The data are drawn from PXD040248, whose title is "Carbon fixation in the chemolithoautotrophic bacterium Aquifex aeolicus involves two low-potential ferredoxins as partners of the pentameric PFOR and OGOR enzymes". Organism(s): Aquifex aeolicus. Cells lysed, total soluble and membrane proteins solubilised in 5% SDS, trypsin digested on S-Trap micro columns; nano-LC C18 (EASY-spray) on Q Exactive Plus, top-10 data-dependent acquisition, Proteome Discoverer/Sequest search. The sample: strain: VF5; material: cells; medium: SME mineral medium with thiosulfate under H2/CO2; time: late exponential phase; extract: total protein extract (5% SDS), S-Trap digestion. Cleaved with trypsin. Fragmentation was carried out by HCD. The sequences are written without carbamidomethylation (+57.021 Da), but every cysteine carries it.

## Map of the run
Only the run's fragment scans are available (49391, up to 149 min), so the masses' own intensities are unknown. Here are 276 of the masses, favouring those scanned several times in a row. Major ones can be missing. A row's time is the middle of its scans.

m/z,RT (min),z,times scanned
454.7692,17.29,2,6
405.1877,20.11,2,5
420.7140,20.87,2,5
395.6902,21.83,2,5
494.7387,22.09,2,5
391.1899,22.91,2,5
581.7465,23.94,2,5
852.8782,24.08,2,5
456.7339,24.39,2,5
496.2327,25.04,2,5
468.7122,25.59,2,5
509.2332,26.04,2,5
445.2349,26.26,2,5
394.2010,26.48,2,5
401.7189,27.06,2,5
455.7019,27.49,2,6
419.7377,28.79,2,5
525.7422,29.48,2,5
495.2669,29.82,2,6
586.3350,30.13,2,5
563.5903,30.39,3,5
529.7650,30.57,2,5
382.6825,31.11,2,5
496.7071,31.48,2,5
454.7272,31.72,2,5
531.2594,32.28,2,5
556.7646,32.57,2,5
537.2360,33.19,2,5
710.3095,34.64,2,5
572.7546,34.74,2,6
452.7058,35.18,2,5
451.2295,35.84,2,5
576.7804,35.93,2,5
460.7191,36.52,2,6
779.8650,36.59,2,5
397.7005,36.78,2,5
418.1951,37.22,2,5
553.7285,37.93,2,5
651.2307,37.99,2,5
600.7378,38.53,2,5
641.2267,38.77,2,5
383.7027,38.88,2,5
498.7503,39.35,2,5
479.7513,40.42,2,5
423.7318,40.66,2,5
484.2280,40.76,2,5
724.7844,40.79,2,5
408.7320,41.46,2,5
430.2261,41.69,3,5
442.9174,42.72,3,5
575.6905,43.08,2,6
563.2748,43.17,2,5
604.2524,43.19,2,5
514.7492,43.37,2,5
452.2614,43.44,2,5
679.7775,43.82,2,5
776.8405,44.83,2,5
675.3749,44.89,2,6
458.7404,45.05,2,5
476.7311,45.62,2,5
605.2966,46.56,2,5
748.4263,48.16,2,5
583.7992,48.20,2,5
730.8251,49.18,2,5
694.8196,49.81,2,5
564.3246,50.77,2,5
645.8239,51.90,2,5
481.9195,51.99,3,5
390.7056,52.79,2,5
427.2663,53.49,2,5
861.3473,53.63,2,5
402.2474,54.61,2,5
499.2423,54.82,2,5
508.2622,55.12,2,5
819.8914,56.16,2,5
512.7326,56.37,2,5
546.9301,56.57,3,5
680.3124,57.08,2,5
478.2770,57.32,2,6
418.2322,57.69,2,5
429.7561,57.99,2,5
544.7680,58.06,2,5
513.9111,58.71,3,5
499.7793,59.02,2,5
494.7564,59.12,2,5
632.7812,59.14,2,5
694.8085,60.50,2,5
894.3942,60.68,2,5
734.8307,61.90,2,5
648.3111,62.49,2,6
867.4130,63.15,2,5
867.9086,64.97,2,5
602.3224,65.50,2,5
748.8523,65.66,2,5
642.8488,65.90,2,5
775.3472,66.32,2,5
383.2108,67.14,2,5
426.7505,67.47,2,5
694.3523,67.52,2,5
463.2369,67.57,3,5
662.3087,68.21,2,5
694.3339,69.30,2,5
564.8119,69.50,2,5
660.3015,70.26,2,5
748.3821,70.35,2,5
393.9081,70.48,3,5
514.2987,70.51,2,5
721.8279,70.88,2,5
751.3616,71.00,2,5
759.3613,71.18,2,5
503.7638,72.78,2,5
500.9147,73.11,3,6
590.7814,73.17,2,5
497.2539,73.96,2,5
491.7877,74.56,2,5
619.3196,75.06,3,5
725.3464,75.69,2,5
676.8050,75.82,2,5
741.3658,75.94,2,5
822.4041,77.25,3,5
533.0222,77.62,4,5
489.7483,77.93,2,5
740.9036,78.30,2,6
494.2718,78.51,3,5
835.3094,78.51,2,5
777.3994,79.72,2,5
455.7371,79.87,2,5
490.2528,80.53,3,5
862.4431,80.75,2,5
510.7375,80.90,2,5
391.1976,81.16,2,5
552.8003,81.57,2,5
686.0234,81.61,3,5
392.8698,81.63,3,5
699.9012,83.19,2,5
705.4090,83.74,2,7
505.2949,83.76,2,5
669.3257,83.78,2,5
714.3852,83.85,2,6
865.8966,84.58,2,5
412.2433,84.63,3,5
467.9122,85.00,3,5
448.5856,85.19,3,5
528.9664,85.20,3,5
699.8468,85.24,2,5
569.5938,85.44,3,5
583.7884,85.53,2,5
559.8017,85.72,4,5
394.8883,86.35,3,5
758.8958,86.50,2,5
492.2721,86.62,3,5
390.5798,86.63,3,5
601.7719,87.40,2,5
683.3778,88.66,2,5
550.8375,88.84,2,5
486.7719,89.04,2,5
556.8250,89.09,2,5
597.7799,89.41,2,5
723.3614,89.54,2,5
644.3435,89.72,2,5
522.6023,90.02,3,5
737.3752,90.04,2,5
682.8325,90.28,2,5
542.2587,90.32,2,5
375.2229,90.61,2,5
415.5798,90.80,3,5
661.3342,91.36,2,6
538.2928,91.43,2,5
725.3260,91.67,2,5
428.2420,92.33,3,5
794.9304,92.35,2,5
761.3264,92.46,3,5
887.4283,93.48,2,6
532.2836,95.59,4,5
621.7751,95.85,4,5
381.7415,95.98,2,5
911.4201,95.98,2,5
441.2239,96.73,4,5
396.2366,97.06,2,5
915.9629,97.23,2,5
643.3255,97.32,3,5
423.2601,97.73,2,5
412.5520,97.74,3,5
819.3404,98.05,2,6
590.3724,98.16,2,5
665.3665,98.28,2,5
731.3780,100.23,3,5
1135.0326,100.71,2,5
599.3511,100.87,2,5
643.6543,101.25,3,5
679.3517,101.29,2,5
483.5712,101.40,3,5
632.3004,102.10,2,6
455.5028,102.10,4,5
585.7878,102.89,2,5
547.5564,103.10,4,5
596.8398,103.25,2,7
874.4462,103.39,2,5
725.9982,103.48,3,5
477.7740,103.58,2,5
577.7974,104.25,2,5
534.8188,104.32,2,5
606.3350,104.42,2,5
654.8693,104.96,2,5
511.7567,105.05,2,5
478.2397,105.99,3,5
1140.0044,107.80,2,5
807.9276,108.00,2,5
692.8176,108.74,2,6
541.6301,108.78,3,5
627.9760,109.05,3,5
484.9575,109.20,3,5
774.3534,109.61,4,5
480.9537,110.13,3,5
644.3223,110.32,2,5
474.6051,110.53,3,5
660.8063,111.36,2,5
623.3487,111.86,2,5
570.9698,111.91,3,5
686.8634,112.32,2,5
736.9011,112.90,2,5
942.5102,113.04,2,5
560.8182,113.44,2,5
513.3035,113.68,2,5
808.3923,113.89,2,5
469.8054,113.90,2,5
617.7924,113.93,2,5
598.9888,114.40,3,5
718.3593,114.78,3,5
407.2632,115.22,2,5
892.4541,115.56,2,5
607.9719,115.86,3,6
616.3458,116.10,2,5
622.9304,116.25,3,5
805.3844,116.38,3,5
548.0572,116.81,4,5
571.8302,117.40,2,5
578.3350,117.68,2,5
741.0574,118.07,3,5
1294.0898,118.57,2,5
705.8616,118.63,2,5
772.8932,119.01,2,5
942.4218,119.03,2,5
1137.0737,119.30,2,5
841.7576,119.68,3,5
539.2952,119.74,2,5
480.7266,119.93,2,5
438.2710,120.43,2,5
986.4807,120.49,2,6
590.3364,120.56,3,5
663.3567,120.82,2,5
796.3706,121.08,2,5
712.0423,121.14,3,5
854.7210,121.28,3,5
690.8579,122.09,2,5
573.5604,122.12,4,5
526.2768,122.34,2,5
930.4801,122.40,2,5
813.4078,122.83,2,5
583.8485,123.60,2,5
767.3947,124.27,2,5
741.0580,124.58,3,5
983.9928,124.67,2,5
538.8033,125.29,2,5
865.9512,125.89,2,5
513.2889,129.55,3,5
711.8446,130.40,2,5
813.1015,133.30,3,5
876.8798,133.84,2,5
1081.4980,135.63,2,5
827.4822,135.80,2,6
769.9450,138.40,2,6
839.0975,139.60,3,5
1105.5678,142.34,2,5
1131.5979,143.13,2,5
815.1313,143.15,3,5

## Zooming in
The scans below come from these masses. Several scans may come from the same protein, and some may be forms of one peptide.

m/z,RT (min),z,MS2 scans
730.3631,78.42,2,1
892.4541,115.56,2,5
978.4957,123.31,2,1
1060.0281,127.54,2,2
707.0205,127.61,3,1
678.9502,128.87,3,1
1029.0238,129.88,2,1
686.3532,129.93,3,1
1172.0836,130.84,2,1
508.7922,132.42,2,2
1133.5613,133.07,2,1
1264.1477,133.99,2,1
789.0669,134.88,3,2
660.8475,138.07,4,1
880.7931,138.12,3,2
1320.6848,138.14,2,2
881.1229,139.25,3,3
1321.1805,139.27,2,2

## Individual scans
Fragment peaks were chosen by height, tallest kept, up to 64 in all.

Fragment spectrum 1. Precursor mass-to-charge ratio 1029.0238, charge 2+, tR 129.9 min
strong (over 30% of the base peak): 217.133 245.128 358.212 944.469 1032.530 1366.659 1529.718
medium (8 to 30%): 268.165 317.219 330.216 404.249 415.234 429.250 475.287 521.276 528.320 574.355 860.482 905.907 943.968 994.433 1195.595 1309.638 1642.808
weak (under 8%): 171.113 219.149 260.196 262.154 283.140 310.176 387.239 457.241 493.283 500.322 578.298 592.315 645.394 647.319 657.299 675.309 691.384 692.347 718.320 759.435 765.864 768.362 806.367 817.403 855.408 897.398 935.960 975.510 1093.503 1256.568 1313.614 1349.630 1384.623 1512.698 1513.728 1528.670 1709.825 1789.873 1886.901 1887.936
Fragment assignments:
171.113,b2
217.133,int(PF-CO)
245.128,int(PF)
260.196,y2
268.165,b3
317.219,y3
358.212,int(PFI)
387.239,a4
404.249,y4
415.234,b4
475.287,y5
500.322,a5
521.276,int(PFIY)
528.320,b5
574.355,y6
578.298,int(PFIYG)
645.394,y7
691.384,b6
759.435,y8
860.482,y9
943.968,y18²⁺
944.469,y18²⁺ isotope
975.510,y10
1032.530,y11
1195.595,y12
1309.638,y13
1349.630,y14-NH3
1366.659,y14
1512.698,y15-NH3
1529.718,y15
1642.808,y16
1789.873,y17
Suggested sequence: AVPFIYGNYGDTNAVASGLK
Estimated probability: 99%
Protein: Ferredoxin oxidoreductase beta subunit (forB2, O67230)

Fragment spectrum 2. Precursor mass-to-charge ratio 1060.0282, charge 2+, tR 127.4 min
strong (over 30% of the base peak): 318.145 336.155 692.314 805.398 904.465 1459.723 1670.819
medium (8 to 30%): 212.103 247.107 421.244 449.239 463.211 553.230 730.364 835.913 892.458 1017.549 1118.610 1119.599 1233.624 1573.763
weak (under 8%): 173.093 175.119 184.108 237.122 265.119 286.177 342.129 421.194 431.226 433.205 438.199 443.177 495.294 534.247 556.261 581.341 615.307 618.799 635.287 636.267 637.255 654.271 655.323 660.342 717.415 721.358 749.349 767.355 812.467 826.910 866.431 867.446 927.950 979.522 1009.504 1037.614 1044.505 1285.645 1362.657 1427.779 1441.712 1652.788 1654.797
Fragment assignments:
173.093,int(TA)
175.119,y1
184.108,int(PN-CO)
212.103,int(PN)
237.122,a2
247.107,b2-H2O
265.119,b2
286.177,int(TAL)
318.145,b3-H2O
336.155,b3
342.129,int(PED)
421.244,a4
431.226,b4-H2O
438.199,int(PNPE)
443.177,int(PEDT)
449.239,b4
463.211,y4
534.247,y5
553.230,int(PNPED)
556.261,int(PEDTI)
635.287,y6
654.271,int(PNPEDT)
660.342,b6
692.314,y7
721.358,y14-H2O²⁺
730.364,y14²⁺
805.398,y8
826.910,y16-H2O²⁺
835.913,y16²⁺
892.458,y17²⁺
904.465,y9
1017.549,y10
1118.610,y11
1233.624,y12
1362.657,y13
1441.712,y14-H2O
1459.723,y14
1573.763,y15
1652.788,y16-H2O
1670.819,y16
Suggested sequence: YTALPNPEDTIVIGTAGCAR
Estimated probability: 99%
Protein: Ferredoxin oxidoreductase beta subunit (forB2, O67230)

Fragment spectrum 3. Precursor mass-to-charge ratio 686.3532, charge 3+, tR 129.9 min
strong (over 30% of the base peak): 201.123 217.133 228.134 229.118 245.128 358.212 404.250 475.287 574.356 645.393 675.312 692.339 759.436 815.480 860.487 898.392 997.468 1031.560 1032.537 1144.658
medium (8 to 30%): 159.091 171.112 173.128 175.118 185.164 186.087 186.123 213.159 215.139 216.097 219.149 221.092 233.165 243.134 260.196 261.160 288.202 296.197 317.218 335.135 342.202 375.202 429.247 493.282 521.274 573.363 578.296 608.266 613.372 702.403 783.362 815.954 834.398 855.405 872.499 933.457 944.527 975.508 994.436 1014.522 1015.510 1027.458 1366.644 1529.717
The same neutral mass as scan 1, in a different charge state and at about the same time. Recurring here: that scan's y5, y6, y7, y8, y9, y10, y11 and y15.
Fragment assignments:
171.112,b2
216.097,int(ASG)
260.196,y2
317.218,y3
335.135,int(YGN)
358.212,int(PFI)
404.250,y4
475.287,y5
521.274,int(PFIY)
574.356,y6
578.296,int(PFIYG)
645.393,y7
692.339,int(PFIYGN)
759.436,y8
860.487,y9
975.508,y10
1014.522,y11-H2O
1015.510,y11-NH3
1032.537,y11
1529.717,y15
Suggested sequence: AVPFIYGNYGDTNAVASGLK
Estimated probability: 90%
Protein: Ferredoxin oxidoreductase beta subunit (forB2, O67230)

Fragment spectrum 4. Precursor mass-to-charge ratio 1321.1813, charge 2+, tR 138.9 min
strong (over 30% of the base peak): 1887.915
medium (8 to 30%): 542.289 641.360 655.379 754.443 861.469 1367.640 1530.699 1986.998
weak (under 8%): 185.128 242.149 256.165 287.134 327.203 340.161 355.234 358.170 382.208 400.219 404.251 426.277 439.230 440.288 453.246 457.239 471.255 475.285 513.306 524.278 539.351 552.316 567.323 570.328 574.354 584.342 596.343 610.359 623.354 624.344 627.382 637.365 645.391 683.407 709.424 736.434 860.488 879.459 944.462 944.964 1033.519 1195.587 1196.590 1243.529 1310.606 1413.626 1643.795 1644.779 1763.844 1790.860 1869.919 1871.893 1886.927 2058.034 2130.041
Compared with scan 3, this peptide measures about 584.31 Da heavier. Recurring here: that scan's y4, y5, y6 and y7.
Fragment assignments:
185.128,b2
242.149,int(AAV)
287.134,int(SQA)
358.170,int(SQAA)
400.219,int(ALSQ)
404.251,y4
475.285,y5
513.306,b5
567.323,b6-NH3
574.354,y6
584.342,b6
627.382,y7-H2O
637.365,b7-H2O
645.391,y7
655.379,b7
736.434,b8-H2O
754.443,b8
861.469,y9
944.462,y18²⁺
944.964,y18²⁺ isotope
1033.519,y11
1196.590,y12
1310.606,y13
1367.640,y14
1530.699,y15
1643.795,y16
1763.844,b17-NH3
1790.860,y17
1869.919,y18-H2O
1887.915,y18
1986.998,y19
2058.034,y20
Suggested sequence: LALSQAAVPFIYGNYGDTN[+0.9840]AVASGLK
Estimated probability: 95%
Protein: Ferredoxin oxidoreductase beta subunit (forB2, O67230)

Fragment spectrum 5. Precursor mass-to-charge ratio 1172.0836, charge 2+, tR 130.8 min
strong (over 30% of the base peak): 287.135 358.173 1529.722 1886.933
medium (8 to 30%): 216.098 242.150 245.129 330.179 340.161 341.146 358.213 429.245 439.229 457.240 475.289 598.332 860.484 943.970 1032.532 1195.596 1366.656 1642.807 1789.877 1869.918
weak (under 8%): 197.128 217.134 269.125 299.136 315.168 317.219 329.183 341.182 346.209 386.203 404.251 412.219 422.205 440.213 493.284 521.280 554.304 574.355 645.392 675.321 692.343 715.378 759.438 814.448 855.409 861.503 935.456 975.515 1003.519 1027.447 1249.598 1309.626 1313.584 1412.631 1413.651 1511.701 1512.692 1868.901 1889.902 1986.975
Relative to scan 3, the neutral mass is about 286.11 Da heavier. Shared peaks include that scan's y5, y6, y7, y8, y9, y10, y11 and y15.
Fragment assignments:
197.128,int(VP)
216.098,b2
217.134,int(PF-CO)
242.150,int(AAV)
245.129,int(PF)
269.125,b3-H2O
287.135,b3
315.168,int(VASG)
317.219,y3
329.183,int(AVAS)
330.179,a4
340.161,b4-H2O
341.146,b4-NH3
358.173,b4
358.213,int(PFI)
386.203,int(TNAV)
404.251,y4
429.245,a5
439.229,b5-H2O
440.213,b5-NH3
457.240,b5
475.289,y5
521.280,int(PFIY)
574.355,y6
645.392,y7
675.321,y14-NH3²⁺
692.343,int(PFIYGN)
759.438,y8
814.448,b8
860.484,y9
935.456,y18-NH3²⁺
943.970,y18²⁺
975.515,y10
1032.532,y11
1195.596,y12
1309.626,y13
1366.656,y14
1511.701,y15-H2O
1512.692,y15-NH3
1529.722,y15
1642.807,y16
1789.877,y17
1869.918,y18-NH3
1886.933,y18
Suggested sequence: SQAAVPFIYGNYGDTNAVASGLK
Estimated probability: 99%
Protein: Ferredoxin oxidoreductase beta subunit (forB2, O67230)

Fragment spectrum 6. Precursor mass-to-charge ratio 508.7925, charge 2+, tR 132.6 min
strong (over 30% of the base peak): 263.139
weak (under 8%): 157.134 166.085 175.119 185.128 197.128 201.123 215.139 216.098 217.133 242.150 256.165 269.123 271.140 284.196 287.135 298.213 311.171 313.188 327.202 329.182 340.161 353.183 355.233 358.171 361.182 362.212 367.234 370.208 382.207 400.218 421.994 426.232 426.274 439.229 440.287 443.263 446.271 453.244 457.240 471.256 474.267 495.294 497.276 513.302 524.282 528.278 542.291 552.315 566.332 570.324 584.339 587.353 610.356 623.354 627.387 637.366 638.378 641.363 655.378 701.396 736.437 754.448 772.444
Against scan 4, this peptide measures about 1624.78 Da lighter. The peaks in common include that scan's b2, b5, b6, b7 and b8. Moved by the same mass: that scan's y17 to 166.085 (y1 here), y18 to 263.139 (y2 here), y19 to 362.212 (y3 here).
Fragment assignments:
157.134,a2
166.085,y1
185.128,b2
197.128,int(VP)
201.123,int(LS)
216.098,int(SQ)
242.150,int(AAV)
263.139,y2
269.123,int(SQA-H2O)
271.140,int(QAA)
287.135,int(SQA)
298.213,b3
311.171,int(LSQ-H2O)
329.182,int(LSQ)
358.171,int(SQAA)
362.212,y3
367.234,b4-H2O
370.208,int(QAAV)
400.218,int(ALSQ)
495.294,b5-H2O
513.302,b5
566.332,b6-H2O
584.339,b6
637.366,b7-H2O
655.378,b7
736.437,b8-H2O
754.448,b8
Suggested sequence: LALSQAAVPF
Estimated probability: 99%
Protein: Ferredoxin oxidoreductase beta subunit (forB2, O67230)

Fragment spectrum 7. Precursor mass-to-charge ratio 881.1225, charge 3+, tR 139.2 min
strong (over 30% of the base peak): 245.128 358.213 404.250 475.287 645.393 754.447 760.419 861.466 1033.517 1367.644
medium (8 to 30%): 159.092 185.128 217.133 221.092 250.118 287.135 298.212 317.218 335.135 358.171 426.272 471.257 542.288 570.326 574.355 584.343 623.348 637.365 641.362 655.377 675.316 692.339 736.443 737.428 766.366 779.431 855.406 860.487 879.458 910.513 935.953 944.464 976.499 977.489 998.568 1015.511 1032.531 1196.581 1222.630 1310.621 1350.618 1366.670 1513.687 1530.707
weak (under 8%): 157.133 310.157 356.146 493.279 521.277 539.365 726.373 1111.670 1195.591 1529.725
Same neutral mass as scan 4, at another charge and at about the same time. Shared peaks include that scan's y7, y9, y11, y12, y13, y14, y15 and y18²⁺.
Fragment assignments:
157.133,a2
185.128,b2
217.133,int(PF-CO)
221.092,int(YG)
245.128,int(PF)
287.135,int(SQA)
298.212,b3
317.218,y3
335.135,int(YGN)
358.171,int(SQAA)
358.213,int(PFI)
404.250,y4
475.287,y5
521.277,int(PFIY)
574.355,y6
584.343,b6
637.365,b7-H2O
645.393,y7
655.377,b7
675.316,y14-H2O²⁺
692.339,int(PFIYGN)
754.447,b8
760.419,y8
861.466,y9
935.953,y18-NH3²⁺
944.464,y18²⁺
976.499,y10
998.568,b10
1015.511,y11-H2O
1033.517,y11
1196.581,y12
1310.621,y13
1350.618,y14-NH3
1367.644,y14
1513.687,y15-NH3
1530.707,y15
Suggested sequence: LALSQAAVPFIYGNYGDTN[+0.9840]AVASGLK
Estimated probability: 99%
Protein: Ferredoxin oxidoreductase beta subunit (forB2, O67230)

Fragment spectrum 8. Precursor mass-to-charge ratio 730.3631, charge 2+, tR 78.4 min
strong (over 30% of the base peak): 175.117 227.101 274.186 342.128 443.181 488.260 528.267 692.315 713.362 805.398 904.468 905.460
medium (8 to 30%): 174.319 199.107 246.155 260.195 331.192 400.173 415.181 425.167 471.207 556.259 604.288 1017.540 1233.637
Relative to scan 2, the neutral mass is about 659.33 Da lighter. The peaks in common include that scan's y1, y7, y8, y9, y10 and y12.
Fragment assignments:
175.117,y1
199.107,a2
227.101,b2
246.155,y2
342.128,b3
415.181,a4
425.167,b4-H2O
443.181,b4
528.267,a5
556.259,b5
692.315,y7
805.398,y8
904.468,y9
1017.540,y10
1233.637,y12
Suggested sequence: PEDTIVIGTAGCAR
Estimated probability: 99%
Protein: Ferredoxin oxidoreductase beta subunit (forB2, O67230)

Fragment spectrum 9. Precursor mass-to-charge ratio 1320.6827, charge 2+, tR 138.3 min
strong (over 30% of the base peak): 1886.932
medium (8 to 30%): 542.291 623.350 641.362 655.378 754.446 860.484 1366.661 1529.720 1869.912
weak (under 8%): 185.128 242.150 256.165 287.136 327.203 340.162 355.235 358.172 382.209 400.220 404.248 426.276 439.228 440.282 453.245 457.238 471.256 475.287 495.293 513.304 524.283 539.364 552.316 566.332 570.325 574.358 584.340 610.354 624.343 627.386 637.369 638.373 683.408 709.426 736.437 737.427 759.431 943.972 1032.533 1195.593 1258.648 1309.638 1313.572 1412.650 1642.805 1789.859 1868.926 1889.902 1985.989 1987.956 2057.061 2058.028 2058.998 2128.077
Against scan 7, this peptide measures about 0.99 Da lighter. The peaks in common include that scan's b2, b6, b7, b8, y4, y5 and y6. Moved by the same mass: that scan's y8 to 759.431, y9 to 860.484, y11 to 1032.533, y12 to 1195.593, y13 to 1309.638.
Fragment assignments:
185.128,b2
242.150,int(AAV)
287.136,int(SQA)
358.172,int(SQAA)
400.220,int(ALSQ)
404.248,y4
475.287,y5
495.293,b5-H2O
513.304,b5
566.332,b6-H2O
574.358,y6
584.340,b6
627.386,y7-H2O
637.369,b7-H2O
655.378,b7
736.437,b8-H2O
737.427,b8-NH3
754.446,b8
759.431,y8
860.484,y9
943.972,y18²⁺
1032.533,y11
1195.593,y12
1309.638,y13
1366.661,y14
1529.720,y15
1642.805,y16
1789.859,y17
1868.926,y18-H2O
1869.912,y18-NH3
1886.932,y18
1985.989,y19
2128.077,y21
Suggested sequence: LALSQAAVPFIYGNYGDTNAVASGLK
Estimated probability: 99%
Protein: Ferredoxin oxidoreductase beta subunit (forB2, O67230)

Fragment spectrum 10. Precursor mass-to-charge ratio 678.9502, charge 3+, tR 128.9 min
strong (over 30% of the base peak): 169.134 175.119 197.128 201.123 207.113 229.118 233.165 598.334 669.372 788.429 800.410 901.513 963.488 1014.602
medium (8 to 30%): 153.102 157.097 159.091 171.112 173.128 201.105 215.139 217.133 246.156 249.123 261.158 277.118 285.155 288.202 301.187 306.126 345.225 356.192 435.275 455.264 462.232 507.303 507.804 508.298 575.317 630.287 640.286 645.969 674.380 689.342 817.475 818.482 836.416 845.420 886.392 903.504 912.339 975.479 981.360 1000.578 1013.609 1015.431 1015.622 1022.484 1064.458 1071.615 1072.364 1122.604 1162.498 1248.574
Fragment assignments:
175.119,y1
288.202,y2
435.275,y3
598.334,y4
669.372,y5
800.410,y6
912.339,b8
963.488,y7
1072.364,b9
Suggested sequence: EEHPMCAGCYMAYFIR
Estimated probability: 99%
Protein: Ferredoxin oxidoreductase beta subunit (forB2, O67230)

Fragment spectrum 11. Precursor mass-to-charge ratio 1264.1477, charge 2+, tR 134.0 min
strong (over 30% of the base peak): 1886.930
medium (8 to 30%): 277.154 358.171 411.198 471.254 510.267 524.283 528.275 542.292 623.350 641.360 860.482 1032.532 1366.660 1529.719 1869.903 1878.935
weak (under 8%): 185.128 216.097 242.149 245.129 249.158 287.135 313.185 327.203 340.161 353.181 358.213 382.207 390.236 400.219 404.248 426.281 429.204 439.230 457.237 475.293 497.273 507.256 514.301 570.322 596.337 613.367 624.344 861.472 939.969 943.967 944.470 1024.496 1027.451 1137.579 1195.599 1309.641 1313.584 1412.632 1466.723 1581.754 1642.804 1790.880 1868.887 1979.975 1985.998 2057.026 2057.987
Compared with scan 9, this peptide measures about 113.07 Da lighter. Shared peaks include that scan's y12, y13, y14, y15, y16, y18, y18²⁺ and y19. Shifted by that mass: scan 9's b8 to 641.360 (b7 here).
Fragment assignments:
185.128,b2
216.097,int(SQ)
242.149,int(AAV)
245.129,int(PF)
249.158,int(IY-CO)
277.154,int(IY)
287.135,int(SQA)
358.171,int(SQAA)
358.213,int(PFI)
382.207,b4-H2O
400.219,b4
404.248,y4
471.254,b5
514.301,a6
524.283,b6-H2O
542.292,b6
613.367,a7
623.350,b7-H2O
641.360,b7
860.482,y9
943.967,y18²⁺
944.470,y18²⁺ isotope
1032.532,y11
1195.599,y12
1309.641,y13
1366.660,y14
1529.719,y15
1642.804,y16
1869.903,y18-NH3
1886.930,y18
1985.998,y19
2057.026,y20
Suggested sequence: ALSQAAVPFIYGNYGDTNAVASGLK
Estimated probability: 99%
Protein: Ferredoxin oxidoreductase beta subunit (forB2, O67230)

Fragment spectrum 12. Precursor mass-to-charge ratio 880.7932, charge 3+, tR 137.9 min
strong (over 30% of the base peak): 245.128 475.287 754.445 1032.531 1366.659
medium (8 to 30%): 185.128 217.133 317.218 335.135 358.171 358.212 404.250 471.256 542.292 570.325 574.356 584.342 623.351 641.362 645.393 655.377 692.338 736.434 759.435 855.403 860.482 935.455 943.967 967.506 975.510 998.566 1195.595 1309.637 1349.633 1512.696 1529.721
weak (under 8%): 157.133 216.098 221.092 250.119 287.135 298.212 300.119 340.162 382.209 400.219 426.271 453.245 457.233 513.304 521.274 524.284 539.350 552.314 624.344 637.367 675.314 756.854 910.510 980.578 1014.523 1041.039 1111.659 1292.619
Same neutral mass as scan 9, in a different charge state and at about the same time. The peaks in common include scan 9's y8, y9, y11, y12, y13, y14, y15 and y18²⁺.
Fragment assignments:
157.133,a2
185.128,b2
216.098,int(SQ)
217.133,int(PF-CO)
221.092,int(YG)
245.128,int(PF)
287.135,int(SQA)
298.212,b3
317.218,y3
335.135,int(YGN)
358.171,int(SQAA)
358.212,int(PFI)
400.219,int(ALSQ)
404.250,y4
475.287,y5
513.304,b5
521.274,int(PFIY)
574.356,y6
584.342,b6
637.367,b7-H2O
645.393,y7
655.377,b7
675.314,y14-NH3²⁺
692.338,int(PFIYGN)
736.434,b8-H2O
754.445,b8
756.854,y15-NH3²⁺
759.435,y8
860.482,y9
935.455,y18-NH3²⁺
943.967,y18²⁺
975.510,y10
998.566,b10
1014.523,y11-H2O
1032.531,y11
1111.659,b11
1195.595,y12
1292.619,y13-NH3
1309.637,y13
1349.633,y14-NH3
1366.659,y14
1512.696,y15-NH3
1529.721,y15
Suggested sequence: LALSQAAVPFIYGNYGDTNAVASGLK
Estimated probability: 99%
Protein: Ferredoxin oxidoreductase beta subunit (forB2, O67230)

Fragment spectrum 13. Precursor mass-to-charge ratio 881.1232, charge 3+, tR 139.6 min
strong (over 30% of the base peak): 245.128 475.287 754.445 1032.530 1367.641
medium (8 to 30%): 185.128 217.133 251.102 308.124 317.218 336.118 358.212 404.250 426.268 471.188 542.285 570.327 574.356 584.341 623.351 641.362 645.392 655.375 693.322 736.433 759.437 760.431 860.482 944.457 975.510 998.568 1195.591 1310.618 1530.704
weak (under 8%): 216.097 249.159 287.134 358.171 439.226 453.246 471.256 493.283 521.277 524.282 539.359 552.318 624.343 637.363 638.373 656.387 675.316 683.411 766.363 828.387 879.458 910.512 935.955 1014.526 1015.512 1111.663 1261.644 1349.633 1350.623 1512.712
The same neutral mass as scan 4, in a different charge state. A modification may sit on another residue here, which would move the fragments between the two sites. Shared peaks include that scan's y4, y5, y6, y7, y13, y14, y15 and y18²⁺.
Fragment assignments:
185.128,b2
216.097,int(SQ)
217.133,int(PF-CO)
245.128,int(PF)
287.134,int(SQA)
317.218,y3
336.118,int(YGN[+0.9840])
358.171,int(SQAA)
358.212,int(PFI)
404.250,y4
475.287,y5
521.277,int(PFIY)
574.356,y6
584.341,b6
637.363,b7-H2O
645.392,y7
655.375,b7
675.316,y14-H2O²⁺
693.322,int(PFIYGN[+0.9840])
736.433,b8-H2O
754.445,b8
759.437,y8
860.482,y9
944.457,y18²⁺
975.510,y10
998.568,b10
1014.526,y11-H2O
1015.512,y11-NH3
1032.530,y11
1195.591,y12
1310.618,y13
1349.633,y14-H2O
1350.623,y14-NH3
1367.641,y14
1530.704,y15
Suggested sequence: LALSQAAVPFIYGN[+0.9840]YGDTNAVASGLK
Estimated probability: 98%
Protein: Ferredoxin oxidoreductase beta subunit (forB2, O67230)

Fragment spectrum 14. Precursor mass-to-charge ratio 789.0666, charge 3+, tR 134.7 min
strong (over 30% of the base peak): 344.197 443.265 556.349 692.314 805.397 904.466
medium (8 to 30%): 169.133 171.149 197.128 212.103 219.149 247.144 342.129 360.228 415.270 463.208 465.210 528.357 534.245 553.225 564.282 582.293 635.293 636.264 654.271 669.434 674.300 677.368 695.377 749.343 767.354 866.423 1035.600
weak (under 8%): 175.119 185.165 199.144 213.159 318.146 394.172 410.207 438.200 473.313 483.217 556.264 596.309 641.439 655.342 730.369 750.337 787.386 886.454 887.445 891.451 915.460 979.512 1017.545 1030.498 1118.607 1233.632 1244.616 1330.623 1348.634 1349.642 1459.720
Against scan 2, this peptide measures about 246.14 Da heavier. Recurring here: that scan's y7, y8, y9, y10, y11, y12, y14 and y14²⁺. Shifted by that mass: that scan's b3 to 582.293 (b5 here), b4 to 695.377 (b6 here).
Fragment assignments:
175.119,y1
185.165,int(IV-CO)
212.103,int(PN)
213.159,int(IV)
219.149,a2
247.144,b2
318.146,y6²⁺
342.129,int(PED)
410.207,b3
438.200,int(PNPE)
463.208,y4
534.245,y5
553.225,int(PNPED)
556.264,int(PEDTI)
564.282,b5-H2O
582.293,b5
635.293,y6
654.271,int(PNPEDT)
674.300,y7-H2O
677.368,b6-H2O
692.314,y7
695.377,b6
730.369,y14²⁺
787.386,y15²⁺
805.397,y8
886.454,y9-H2O
887.445,y9-NH3
904.466,y9
1017.545,y10
1118.607,y11
1233.632,y12
1330.623,b12-H2O
1348.634,b12
1349.642,b12 isotope
1459.720,y14
Suggested sequence: VFYTALPNPEDTIVIGTAGCAR
Estimated probability: 99%
Protein: Ferredoxin oxidoreductase beta subunit (forB2, O67230)

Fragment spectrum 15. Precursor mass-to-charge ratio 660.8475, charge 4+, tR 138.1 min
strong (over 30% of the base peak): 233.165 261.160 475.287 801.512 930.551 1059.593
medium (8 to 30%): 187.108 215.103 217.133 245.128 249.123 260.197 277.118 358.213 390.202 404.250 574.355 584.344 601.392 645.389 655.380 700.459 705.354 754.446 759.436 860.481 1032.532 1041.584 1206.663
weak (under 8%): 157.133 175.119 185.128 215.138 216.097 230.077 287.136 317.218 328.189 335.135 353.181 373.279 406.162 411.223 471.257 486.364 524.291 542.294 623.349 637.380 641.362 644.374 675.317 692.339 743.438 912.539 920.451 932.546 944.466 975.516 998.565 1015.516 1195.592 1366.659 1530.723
The same neutral mass as scan 12, at another charge and at about the same time. Recurring here: that scan's y6, y7, y8, y9, y10, y11, y12 and y14.
Fragment assignments:
157.133,a2
185.128,b2
216.097,int(ASG)
260.197,y2
287.136,int(SQA)
317.218,y3
335.135,int(YGN)
358.213,int(PFI)
404.250,y4
475.287,y5
574.355,y6
584.344,b6
645.389,y7
655.380,b7
675.317,y14-NH3²⁺
692.339,int(PFIYGN)
754.446,b8
759.436,y8
860.481,y9
975.516,y10
998.565,b10
1032.532,y11
1195.592,y12
1366.659,y14
Suggested sequence: LALSQAAVPFIYGNYGDTNAVASGLK
Estimated probability: 99%
Protein: Ferredoxin oxidoreductase beta subunit (forB2, O67230)

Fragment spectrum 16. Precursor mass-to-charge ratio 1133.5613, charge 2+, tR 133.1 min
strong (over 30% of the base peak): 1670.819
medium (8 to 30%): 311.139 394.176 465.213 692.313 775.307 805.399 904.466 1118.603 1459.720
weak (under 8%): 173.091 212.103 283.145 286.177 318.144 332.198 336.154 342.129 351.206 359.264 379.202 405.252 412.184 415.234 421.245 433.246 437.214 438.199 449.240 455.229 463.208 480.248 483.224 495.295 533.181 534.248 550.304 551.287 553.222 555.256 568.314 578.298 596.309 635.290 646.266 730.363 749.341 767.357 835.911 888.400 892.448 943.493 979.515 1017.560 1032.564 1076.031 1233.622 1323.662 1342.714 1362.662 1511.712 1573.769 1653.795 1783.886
Relative to scan 14, the neutral mass is about 99.07 Da lighter. Recurring here: scan 14's y6, y7, y8, y10, y11, y12, y14 and y14²⁺. Shifted by that mass: that scan's b3 to 311.139 (b2 here), b5 to 483.224 (b4 here), b6 to 596.309 (b5 here).
Fragment assignments:
173.091,int(TA)
212.103,int(PN)
283.145,a2
286.177,int(TAL)
311.139,b2
318.144,int(YTA-H2O)
336.154,int(YTA)
342.129,int(PED)
394.176,b3-H2O
412.184,b3
438.199,int(PNPE)
449.240,int(YTAL)
455.229,a4
463.208,y4
465.213,b4-H2O
483.224,b4
534.248,y5
551.287,y11-NH3²⁺
553.222,int(PNPED)
568.314,a5
578.298,b5-H2O
596.309,b5
635.290,y6
692.313,y7
730.363,y14²⁺
805.399,y8
835.911,y16²⁺
892.448,y17²⁺
904.466,b8
1017.560,y10
1118.603,y11
1233.622,y12
1362.662,b12
1459.720,y14
1573.769,y15
1653.795,y16-NH3
1670.819,y16
1783.886,y17
Suggested sequence: FYTALPNPEDTIVIGTAGCAR
Estimated probability: 99%
Protein: Ferredoxin oxidoreductase beta subunit (forB2, O67230)

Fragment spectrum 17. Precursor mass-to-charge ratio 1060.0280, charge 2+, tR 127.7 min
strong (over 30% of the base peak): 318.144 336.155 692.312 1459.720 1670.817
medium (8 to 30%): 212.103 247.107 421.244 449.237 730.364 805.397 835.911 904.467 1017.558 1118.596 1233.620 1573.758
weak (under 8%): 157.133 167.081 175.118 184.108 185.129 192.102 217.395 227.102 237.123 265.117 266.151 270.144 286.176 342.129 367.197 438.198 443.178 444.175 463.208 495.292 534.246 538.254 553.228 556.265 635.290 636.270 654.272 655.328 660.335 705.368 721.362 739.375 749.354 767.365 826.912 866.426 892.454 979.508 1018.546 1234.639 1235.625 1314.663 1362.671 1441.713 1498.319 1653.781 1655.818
The same precursor as scan 2 and at about the same time. The peaks in common include that scan's y12, y13, y14, y14²⁺, y15, y16, y16²⁺ and y17²⁺.
Fragment assignments:
157.133,int(AL-CO)
175.118,y1
184.108,int(PN-CO)
185.129,int(AL)
212.103,int(PN)
227.102,int(PE)
237.123,a2
247.107,b2-H2O
265.117,b2
286.176,int(TAL)
318.144,b3-H2O
336.155,b3
342.129,int(PED)
421.244,a4
438.198,int(PNPE)
443.178,int(PEDT)
449.237,b4
463.208,y4
534.246,y5
553.228,int(PNPED)
556.265,int(PEDTI)
635.290,y6
654.272,int(PNPEDT)
655.328,int(PEDTIV)
660.335,b6
692.312,y7
721.362,y14-H2O²⁺
730.364,y14²⁺
739.375,b7-H2O
805.397,y8
826.912,y16-H2O²⁺
835.911,y16²⁺
892.454,y17²⁺
904.467,y9
1017.558,y10
1118.596,y11
1233.620,y12
1314.663,b12
1362.671,y13
1441.713,y14-H2O
1459.720,y14
1573.758,y15
1653.781,y16-NH3
1670.817,y16
Suggested sequence: YTALPNPEDTIVIGTAGCAR
Estimated probability: 99%
Protein: Ferredoxin oxidoreductase beta subunit (forB2, O67230)

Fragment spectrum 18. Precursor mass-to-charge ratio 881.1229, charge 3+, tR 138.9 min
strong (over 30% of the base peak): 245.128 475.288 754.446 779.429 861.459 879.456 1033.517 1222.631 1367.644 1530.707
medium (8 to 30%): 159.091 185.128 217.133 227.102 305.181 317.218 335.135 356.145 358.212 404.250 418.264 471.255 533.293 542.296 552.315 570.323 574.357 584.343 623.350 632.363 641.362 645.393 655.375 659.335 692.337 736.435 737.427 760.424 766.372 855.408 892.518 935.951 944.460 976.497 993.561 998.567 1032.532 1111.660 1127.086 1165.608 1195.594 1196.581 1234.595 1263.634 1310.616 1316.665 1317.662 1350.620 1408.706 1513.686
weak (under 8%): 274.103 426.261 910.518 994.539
Same precursor as scan 13. A modification may sit on another residue here, which would move the fragments between the two sites. The peaks in common include scan 13's y4, y5, y6, y7, y13, y14, y15 and y18²⁺.
Fragment assignments:
185.128,b2
217.133,int(PF-CO)
245.128,int(PF)
274.103,int(GDT)
317.218,y3
335.135,int(YGN)
358.212,int(PFI)
404.250,y4
475.288,y5
574.357,y6
584.343,b6
645.393,y7
655.375,b7
692.337,int(PFIYGN)
736.435,b8-H2O
754.446,b8
760.424,y8
935.951,y18-NH3²⁺
944.460,y18²⁺
976.497,y10
998.567,b10
1033.517,y11
1111.660,b11
1196.581,y12
1310.616,y13
1350.620,y14-NH3
1367.644,y14
1513.686,y15-NH3
1530.707,y15
Suggested sequence: LALSQAAVPFIYGNYGDTN[+0.9840]AVASGLK
Estimated probability: 99%
Protein: Ferredoxin oxidoreductase beta subunit (forB2, O67230)

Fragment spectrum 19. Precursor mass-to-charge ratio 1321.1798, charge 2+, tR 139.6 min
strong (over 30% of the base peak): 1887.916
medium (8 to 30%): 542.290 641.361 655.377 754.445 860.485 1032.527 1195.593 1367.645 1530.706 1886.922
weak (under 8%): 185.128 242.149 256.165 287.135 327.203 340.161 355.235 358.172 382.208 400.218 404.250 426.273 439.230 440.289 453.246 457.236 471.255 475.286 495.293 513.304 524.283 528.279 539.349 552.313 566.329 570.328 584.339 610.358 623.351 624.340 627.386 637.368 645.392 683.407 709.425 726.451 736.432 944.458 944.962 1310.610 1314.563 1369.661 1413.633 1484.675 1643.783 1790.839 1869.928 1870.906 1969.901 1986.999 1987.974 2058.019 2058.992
Same neutral mass as scan 7, at another charge and at about the same time. A modification may sit on another residue here, which would move the fragments between the two sites. Shared peaks include scan 7's b8, y4, y5, y7, y13, y14, y15 and y18²⁺.
Fragment assignments:
185.128,b2
242.149,int(AAV)
287.135,int(SQA)
358.172,int(SQAA)
400.218,int(ALSQ)
404.250,y4
475.286,y5
495.293,b5-H2O
513.304,b5
566.329,b6-H2O
584.339,b6
627.386,y7-H2O
637.368,b7-H2O
645.392,y7
655.377,b7
726.451,a8
736.432,b8-H2O
754.445,b8
860.485,y9
944.458,y18²⁺
944.962,y18²⁺ isotope
1032.527,y11
1195.593,y12
1310.610,y13
1367.645,y14
1530.706,y15
1643.783,y16
1790.839,y17
1887.916,y18
1986.999,y19
2058.019,y20
Suggested sequence: LALSQAAVPFIYGN[+0.9840]YGDTNAVASGLK
Estimated probability: 98%
Protein: Ferredoxin oxidoreductase beta subunit (forB2, O67230)

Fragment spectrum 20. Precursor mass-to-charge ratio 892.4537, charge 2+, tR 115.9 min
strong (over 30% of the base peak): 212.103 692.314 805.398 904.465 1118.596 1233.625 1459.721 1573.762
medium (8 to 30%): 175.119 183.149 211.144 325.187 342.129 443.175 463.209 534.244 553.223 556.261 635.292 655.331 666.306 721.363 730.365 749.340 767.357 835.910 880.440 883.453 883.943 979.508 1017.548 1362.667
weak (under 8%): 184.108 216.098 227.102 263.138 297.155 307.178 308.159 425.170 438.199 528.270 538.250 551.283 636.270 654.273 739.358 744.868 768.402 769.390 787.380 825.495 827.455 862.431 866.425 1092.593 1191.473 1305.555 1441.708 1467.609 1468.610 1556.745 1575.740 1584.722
Compared with scan 8, this peptide measures about 324.18 Da heavier. Recurring here: that scan's y1, y7, y8, y9, y10 and y12. Moved by the same mass: that scan's b2 to 551.283 (b5 here), b3 to 666.306 (b6 here), b4 to 767.357 (b7 here), b5 to 880.440 (b8 here).
Fragment assignments:
175.119,y1
183.149,a2
184.108,int(PN-CO)
211.144,b2
212.103,int(PN)
227.102,int(PE)
307.178,b3-H2O
308.159,b3-NH3
325.187,b3
342.129,int(PED)
438.199,int(PNPE)
443.175,int(PEDT)
463.209,y4
534.244,y5
551.283,b5
553.223,int(PNPED)
556.261,int(PEDTI)
635.292,y6
654.273,int(PNPEDT)
655.331,int(PEDTIV)
666.306,b6
692.314,y7
721.363,y14-H2O²⁺
730.365,y14²⁺
739.358,a7
749.340,b7-H2O
767.357,b7
787.380,y15²⁺
805.398,y8
835.910,y16²⁺
862.431,b8-H2O
880.440,b8
883.453,p-H2O²⁺
883.943,p-NH3²⁺
904.465,y9
979.508,b9
1017.548,y10
1092.593,b10
1118.596,y11
1233.625,y12
1362.667,y13
1441.708,y14-H2O
1459.721,y14
1556.745,y15-NH3
1573.762,y15
Suggested sequence: LPNPEDTIVIGTAGCAR
Estimated probability: 99%
Protein: Ferredoxin oxidoreductase beta subunit (forB2, O67230)

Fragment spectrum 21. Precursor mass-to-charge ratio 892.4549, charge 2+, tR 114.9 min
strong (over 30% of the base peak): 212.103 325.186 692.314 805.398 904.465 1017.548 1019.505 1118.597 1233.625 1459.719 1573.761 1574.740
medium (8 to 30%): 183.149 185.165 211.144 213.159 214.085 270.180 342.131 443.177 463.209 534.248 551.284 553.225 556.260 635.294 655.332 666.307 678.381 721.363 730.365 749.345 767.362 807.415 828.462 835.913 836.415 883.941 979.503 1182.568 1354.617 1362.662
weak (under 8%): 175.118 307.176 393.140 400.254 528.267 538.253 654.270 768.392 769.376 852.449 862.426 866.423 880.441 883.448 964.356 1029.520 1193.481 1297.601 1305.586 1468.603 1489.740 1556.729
Same precursor as scan 20. The peaks in common include scan 20's y10, y11, y12, y13, y14, y14²⁺, y15 and y16²⁺.
Fragment assignments:
175.118,y1
183.149,a2
185.165,int(IV-CO)
211.144,b2
212.103,int(PN)
213.159,int(IV)
270.180,int(VIG)
307.176,b3-H2O
325.186,b3
342.131,int(PED)
443.177,int(PEDT)
463.209,y4
534.248,y5
551.284,b5
553.225,int(PNPED)
556.260,int(PEDTI)
635.294,y6
654.270,int(PNPEDT)
655.332,int(PEDTIV)
666.307,b6
692.314,y7
721.363,y14-H2O²⁺
730.365,y14²⁺
749.345,b7-H2O
767.362,b7
805.398,y8
835.913,y16²⁺
836.415,y16²⁺ isotope
852.449,a8
862.426,b8-H2O
880.441,b8
883.448,p-H2O²⁺
883.941,p-NH3²⁺
904.465,y9
979.503,b9
1017.548,y10
1118.597,y11
1233.625,y12
1362.662,y13
1459.719,y14
1556.729,y15-NH3
1573.761,y15
Suggested sequence: LPNPEDTIVIGTAGCAR
Estimated probability: 99%
Protein: Ferredoxin oxidoreductase beta subunit (forB2, O67230)

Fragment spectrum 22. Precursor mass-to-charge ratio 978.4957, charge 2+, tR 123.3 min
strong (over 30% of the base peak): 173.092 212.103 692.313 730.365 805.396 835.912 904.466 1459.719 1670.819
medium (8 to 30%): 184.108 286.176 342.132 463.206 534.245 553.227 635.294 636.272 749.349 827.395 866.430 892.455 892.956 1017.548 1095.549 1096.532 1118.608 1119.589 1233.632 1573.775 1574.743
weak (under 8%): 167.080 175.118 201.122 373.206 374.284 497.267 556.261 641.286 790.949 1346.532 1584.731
Compared with scan 17, this peptide measures about 163.06 Da lighter. Recurring here: that scan's y11, y12, y14, y14²⁺, y15, y16, y16²⁺ and y17²⁺. Moved by the same mass: that scan's b3 to 173.092 (b2 here), b4 to 286.176 (b3 here), b6 to 497.267 (b5 here).
Fragment assignments:
173.092,b2
175.118,y1
184.108,int(PN-CO)
212.103,int(PN)
286.176,b3
342.132,int(PED)
463.206,y4
497.267,b5
534.245,y5
553.227,int(PNPED)
556.261,int(PEDTI)
635.294,y6
692.313,y7
730.365,y14²⁺
805.396,y8
827.395,y16-NH3²⁺
835.912,y16²⁺
892.455,y17²⁺
892.956,y17²⁺ isotope
904.466,y9
1017.548,y10
1118.608,y11
1233.632,y12
1459.719,y14
1573.775,y15
1670.819,y16
Suggested sequence: TALPNPEDTIVIGTAGCAR
Estimated probability: 99%
Protein: Ferredoxin oxidoreductase beta subunit (forB2, O67230)

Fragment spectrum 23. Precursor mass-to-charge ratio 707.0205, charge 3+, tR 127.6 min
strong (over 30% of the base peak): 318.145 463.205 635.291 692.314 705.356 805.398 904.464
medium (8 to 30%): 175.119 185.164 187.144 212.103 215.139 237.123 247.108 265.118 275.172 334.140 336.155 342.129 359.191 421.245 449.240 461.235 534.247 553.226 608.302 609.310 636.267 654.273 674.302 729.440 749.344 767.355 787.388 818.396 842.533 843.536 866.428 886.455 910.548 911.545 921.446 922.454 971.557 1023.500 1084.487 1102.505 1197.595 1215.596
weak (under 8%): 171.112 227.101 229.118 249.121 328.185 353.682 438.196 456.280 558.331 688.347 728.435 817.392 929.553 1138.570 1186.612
The same neutral mass as scan 17, in a different charge state and at about the same time. The peaks in common include that scan's b4, y1, y4, y5, y6, y7, y8 and y9.
Fragment assignments:
171.112,int(IG)
175.119,y1
187.144,int(TI-CO)
212.103,int(PN)
215.139,int(TI)
227.101,int(PE)
237.123,a2
247.108,b2-H2O
265.118,b2
336.155,b3
342.129,int(PED)
421.245,a4
438.196,int(PNPE)
449.240,b4
463.205,y4
534.247,y5
553.226,int(PNPED)
635.291,y6
654.273,int(PNPEDT)
674.302,y7-H2O
692.314,y7
787.388,y15²⁺
805.398,y8
886.455,y9-H2O
904.464,y9
1084.487,b10-H2O
1102.505,b10
1215.596,b11
Suggested sequence: YTALPNPEDTIVIGTAGCAR
Estimated probability: 99%
Protein: Ferredoxin oxidoreductase beta subunit (forB2, O67230)

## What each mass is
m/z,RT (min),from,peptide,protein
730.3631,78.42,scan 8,PEDTIVIGTAGCAR,forB2
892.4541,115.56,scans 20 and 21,LPNPEDTIVIGTAGCAR,forB2
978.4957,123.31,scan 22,TALPNPEDTIVIGTAGCAR,forB2
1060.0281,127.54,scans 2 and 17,YTALPNPEDTIVIGTAGCAR,forB2
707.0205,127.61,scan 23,YTALPNPEDTIVIGTAGCAR,forB2
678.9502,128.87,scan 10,EEHPMCAGCYMAYFIR,forB2
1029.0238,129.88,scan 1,AVPFIYGNYGDTNAVASGLK,forB2
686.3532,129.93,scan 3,AVPFIYGNYGDTNAVASGLK,forB2
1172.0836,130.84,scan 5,SQAAVPFIYGNYGDTNAVASGLK,forB2
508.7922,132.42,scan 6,LALSQAAVPF,forB2
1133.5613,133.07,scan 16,FYTALPNPEDTIVIGTAGCAR,forB2
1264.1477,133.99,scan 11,ALSQAAVPFIYGNYGDTNAVASGLK,forB2
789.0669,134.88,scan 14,VFYTALPNPEDTIVIGTAGCAR,forB2
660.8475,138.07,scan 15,LALSQAAVPFIYGNYGDTNAVASGLK,forB2
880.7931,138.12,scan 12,LALSQAAVPFIYGNYGDTNAVASGLK,forB2
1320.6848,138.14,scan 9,LALSQAAVPFIYGNYGDTNAVASGLK,forB2
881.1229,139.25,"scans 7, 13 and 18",LALSQAAVPFIYGNYGDTN[+0.9840]AVASGLK,forB2
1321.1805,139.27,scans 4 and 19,LALSQAAVPFIYGN[+0.9840]YGDTNAVASGLK,forB2

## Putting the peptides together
- Scans 1, 2, 3, 4, 5, 6, 7, 8, 9, 10, 11, 12, 13, 14, 15, 16, 17, 18, 19, 20, 21, 22 and 23: 12 peptides of Ferredoxin oxidoreductase beta subunit (forB2, O67230). These scans cover residues 46-109 of its 289 residues.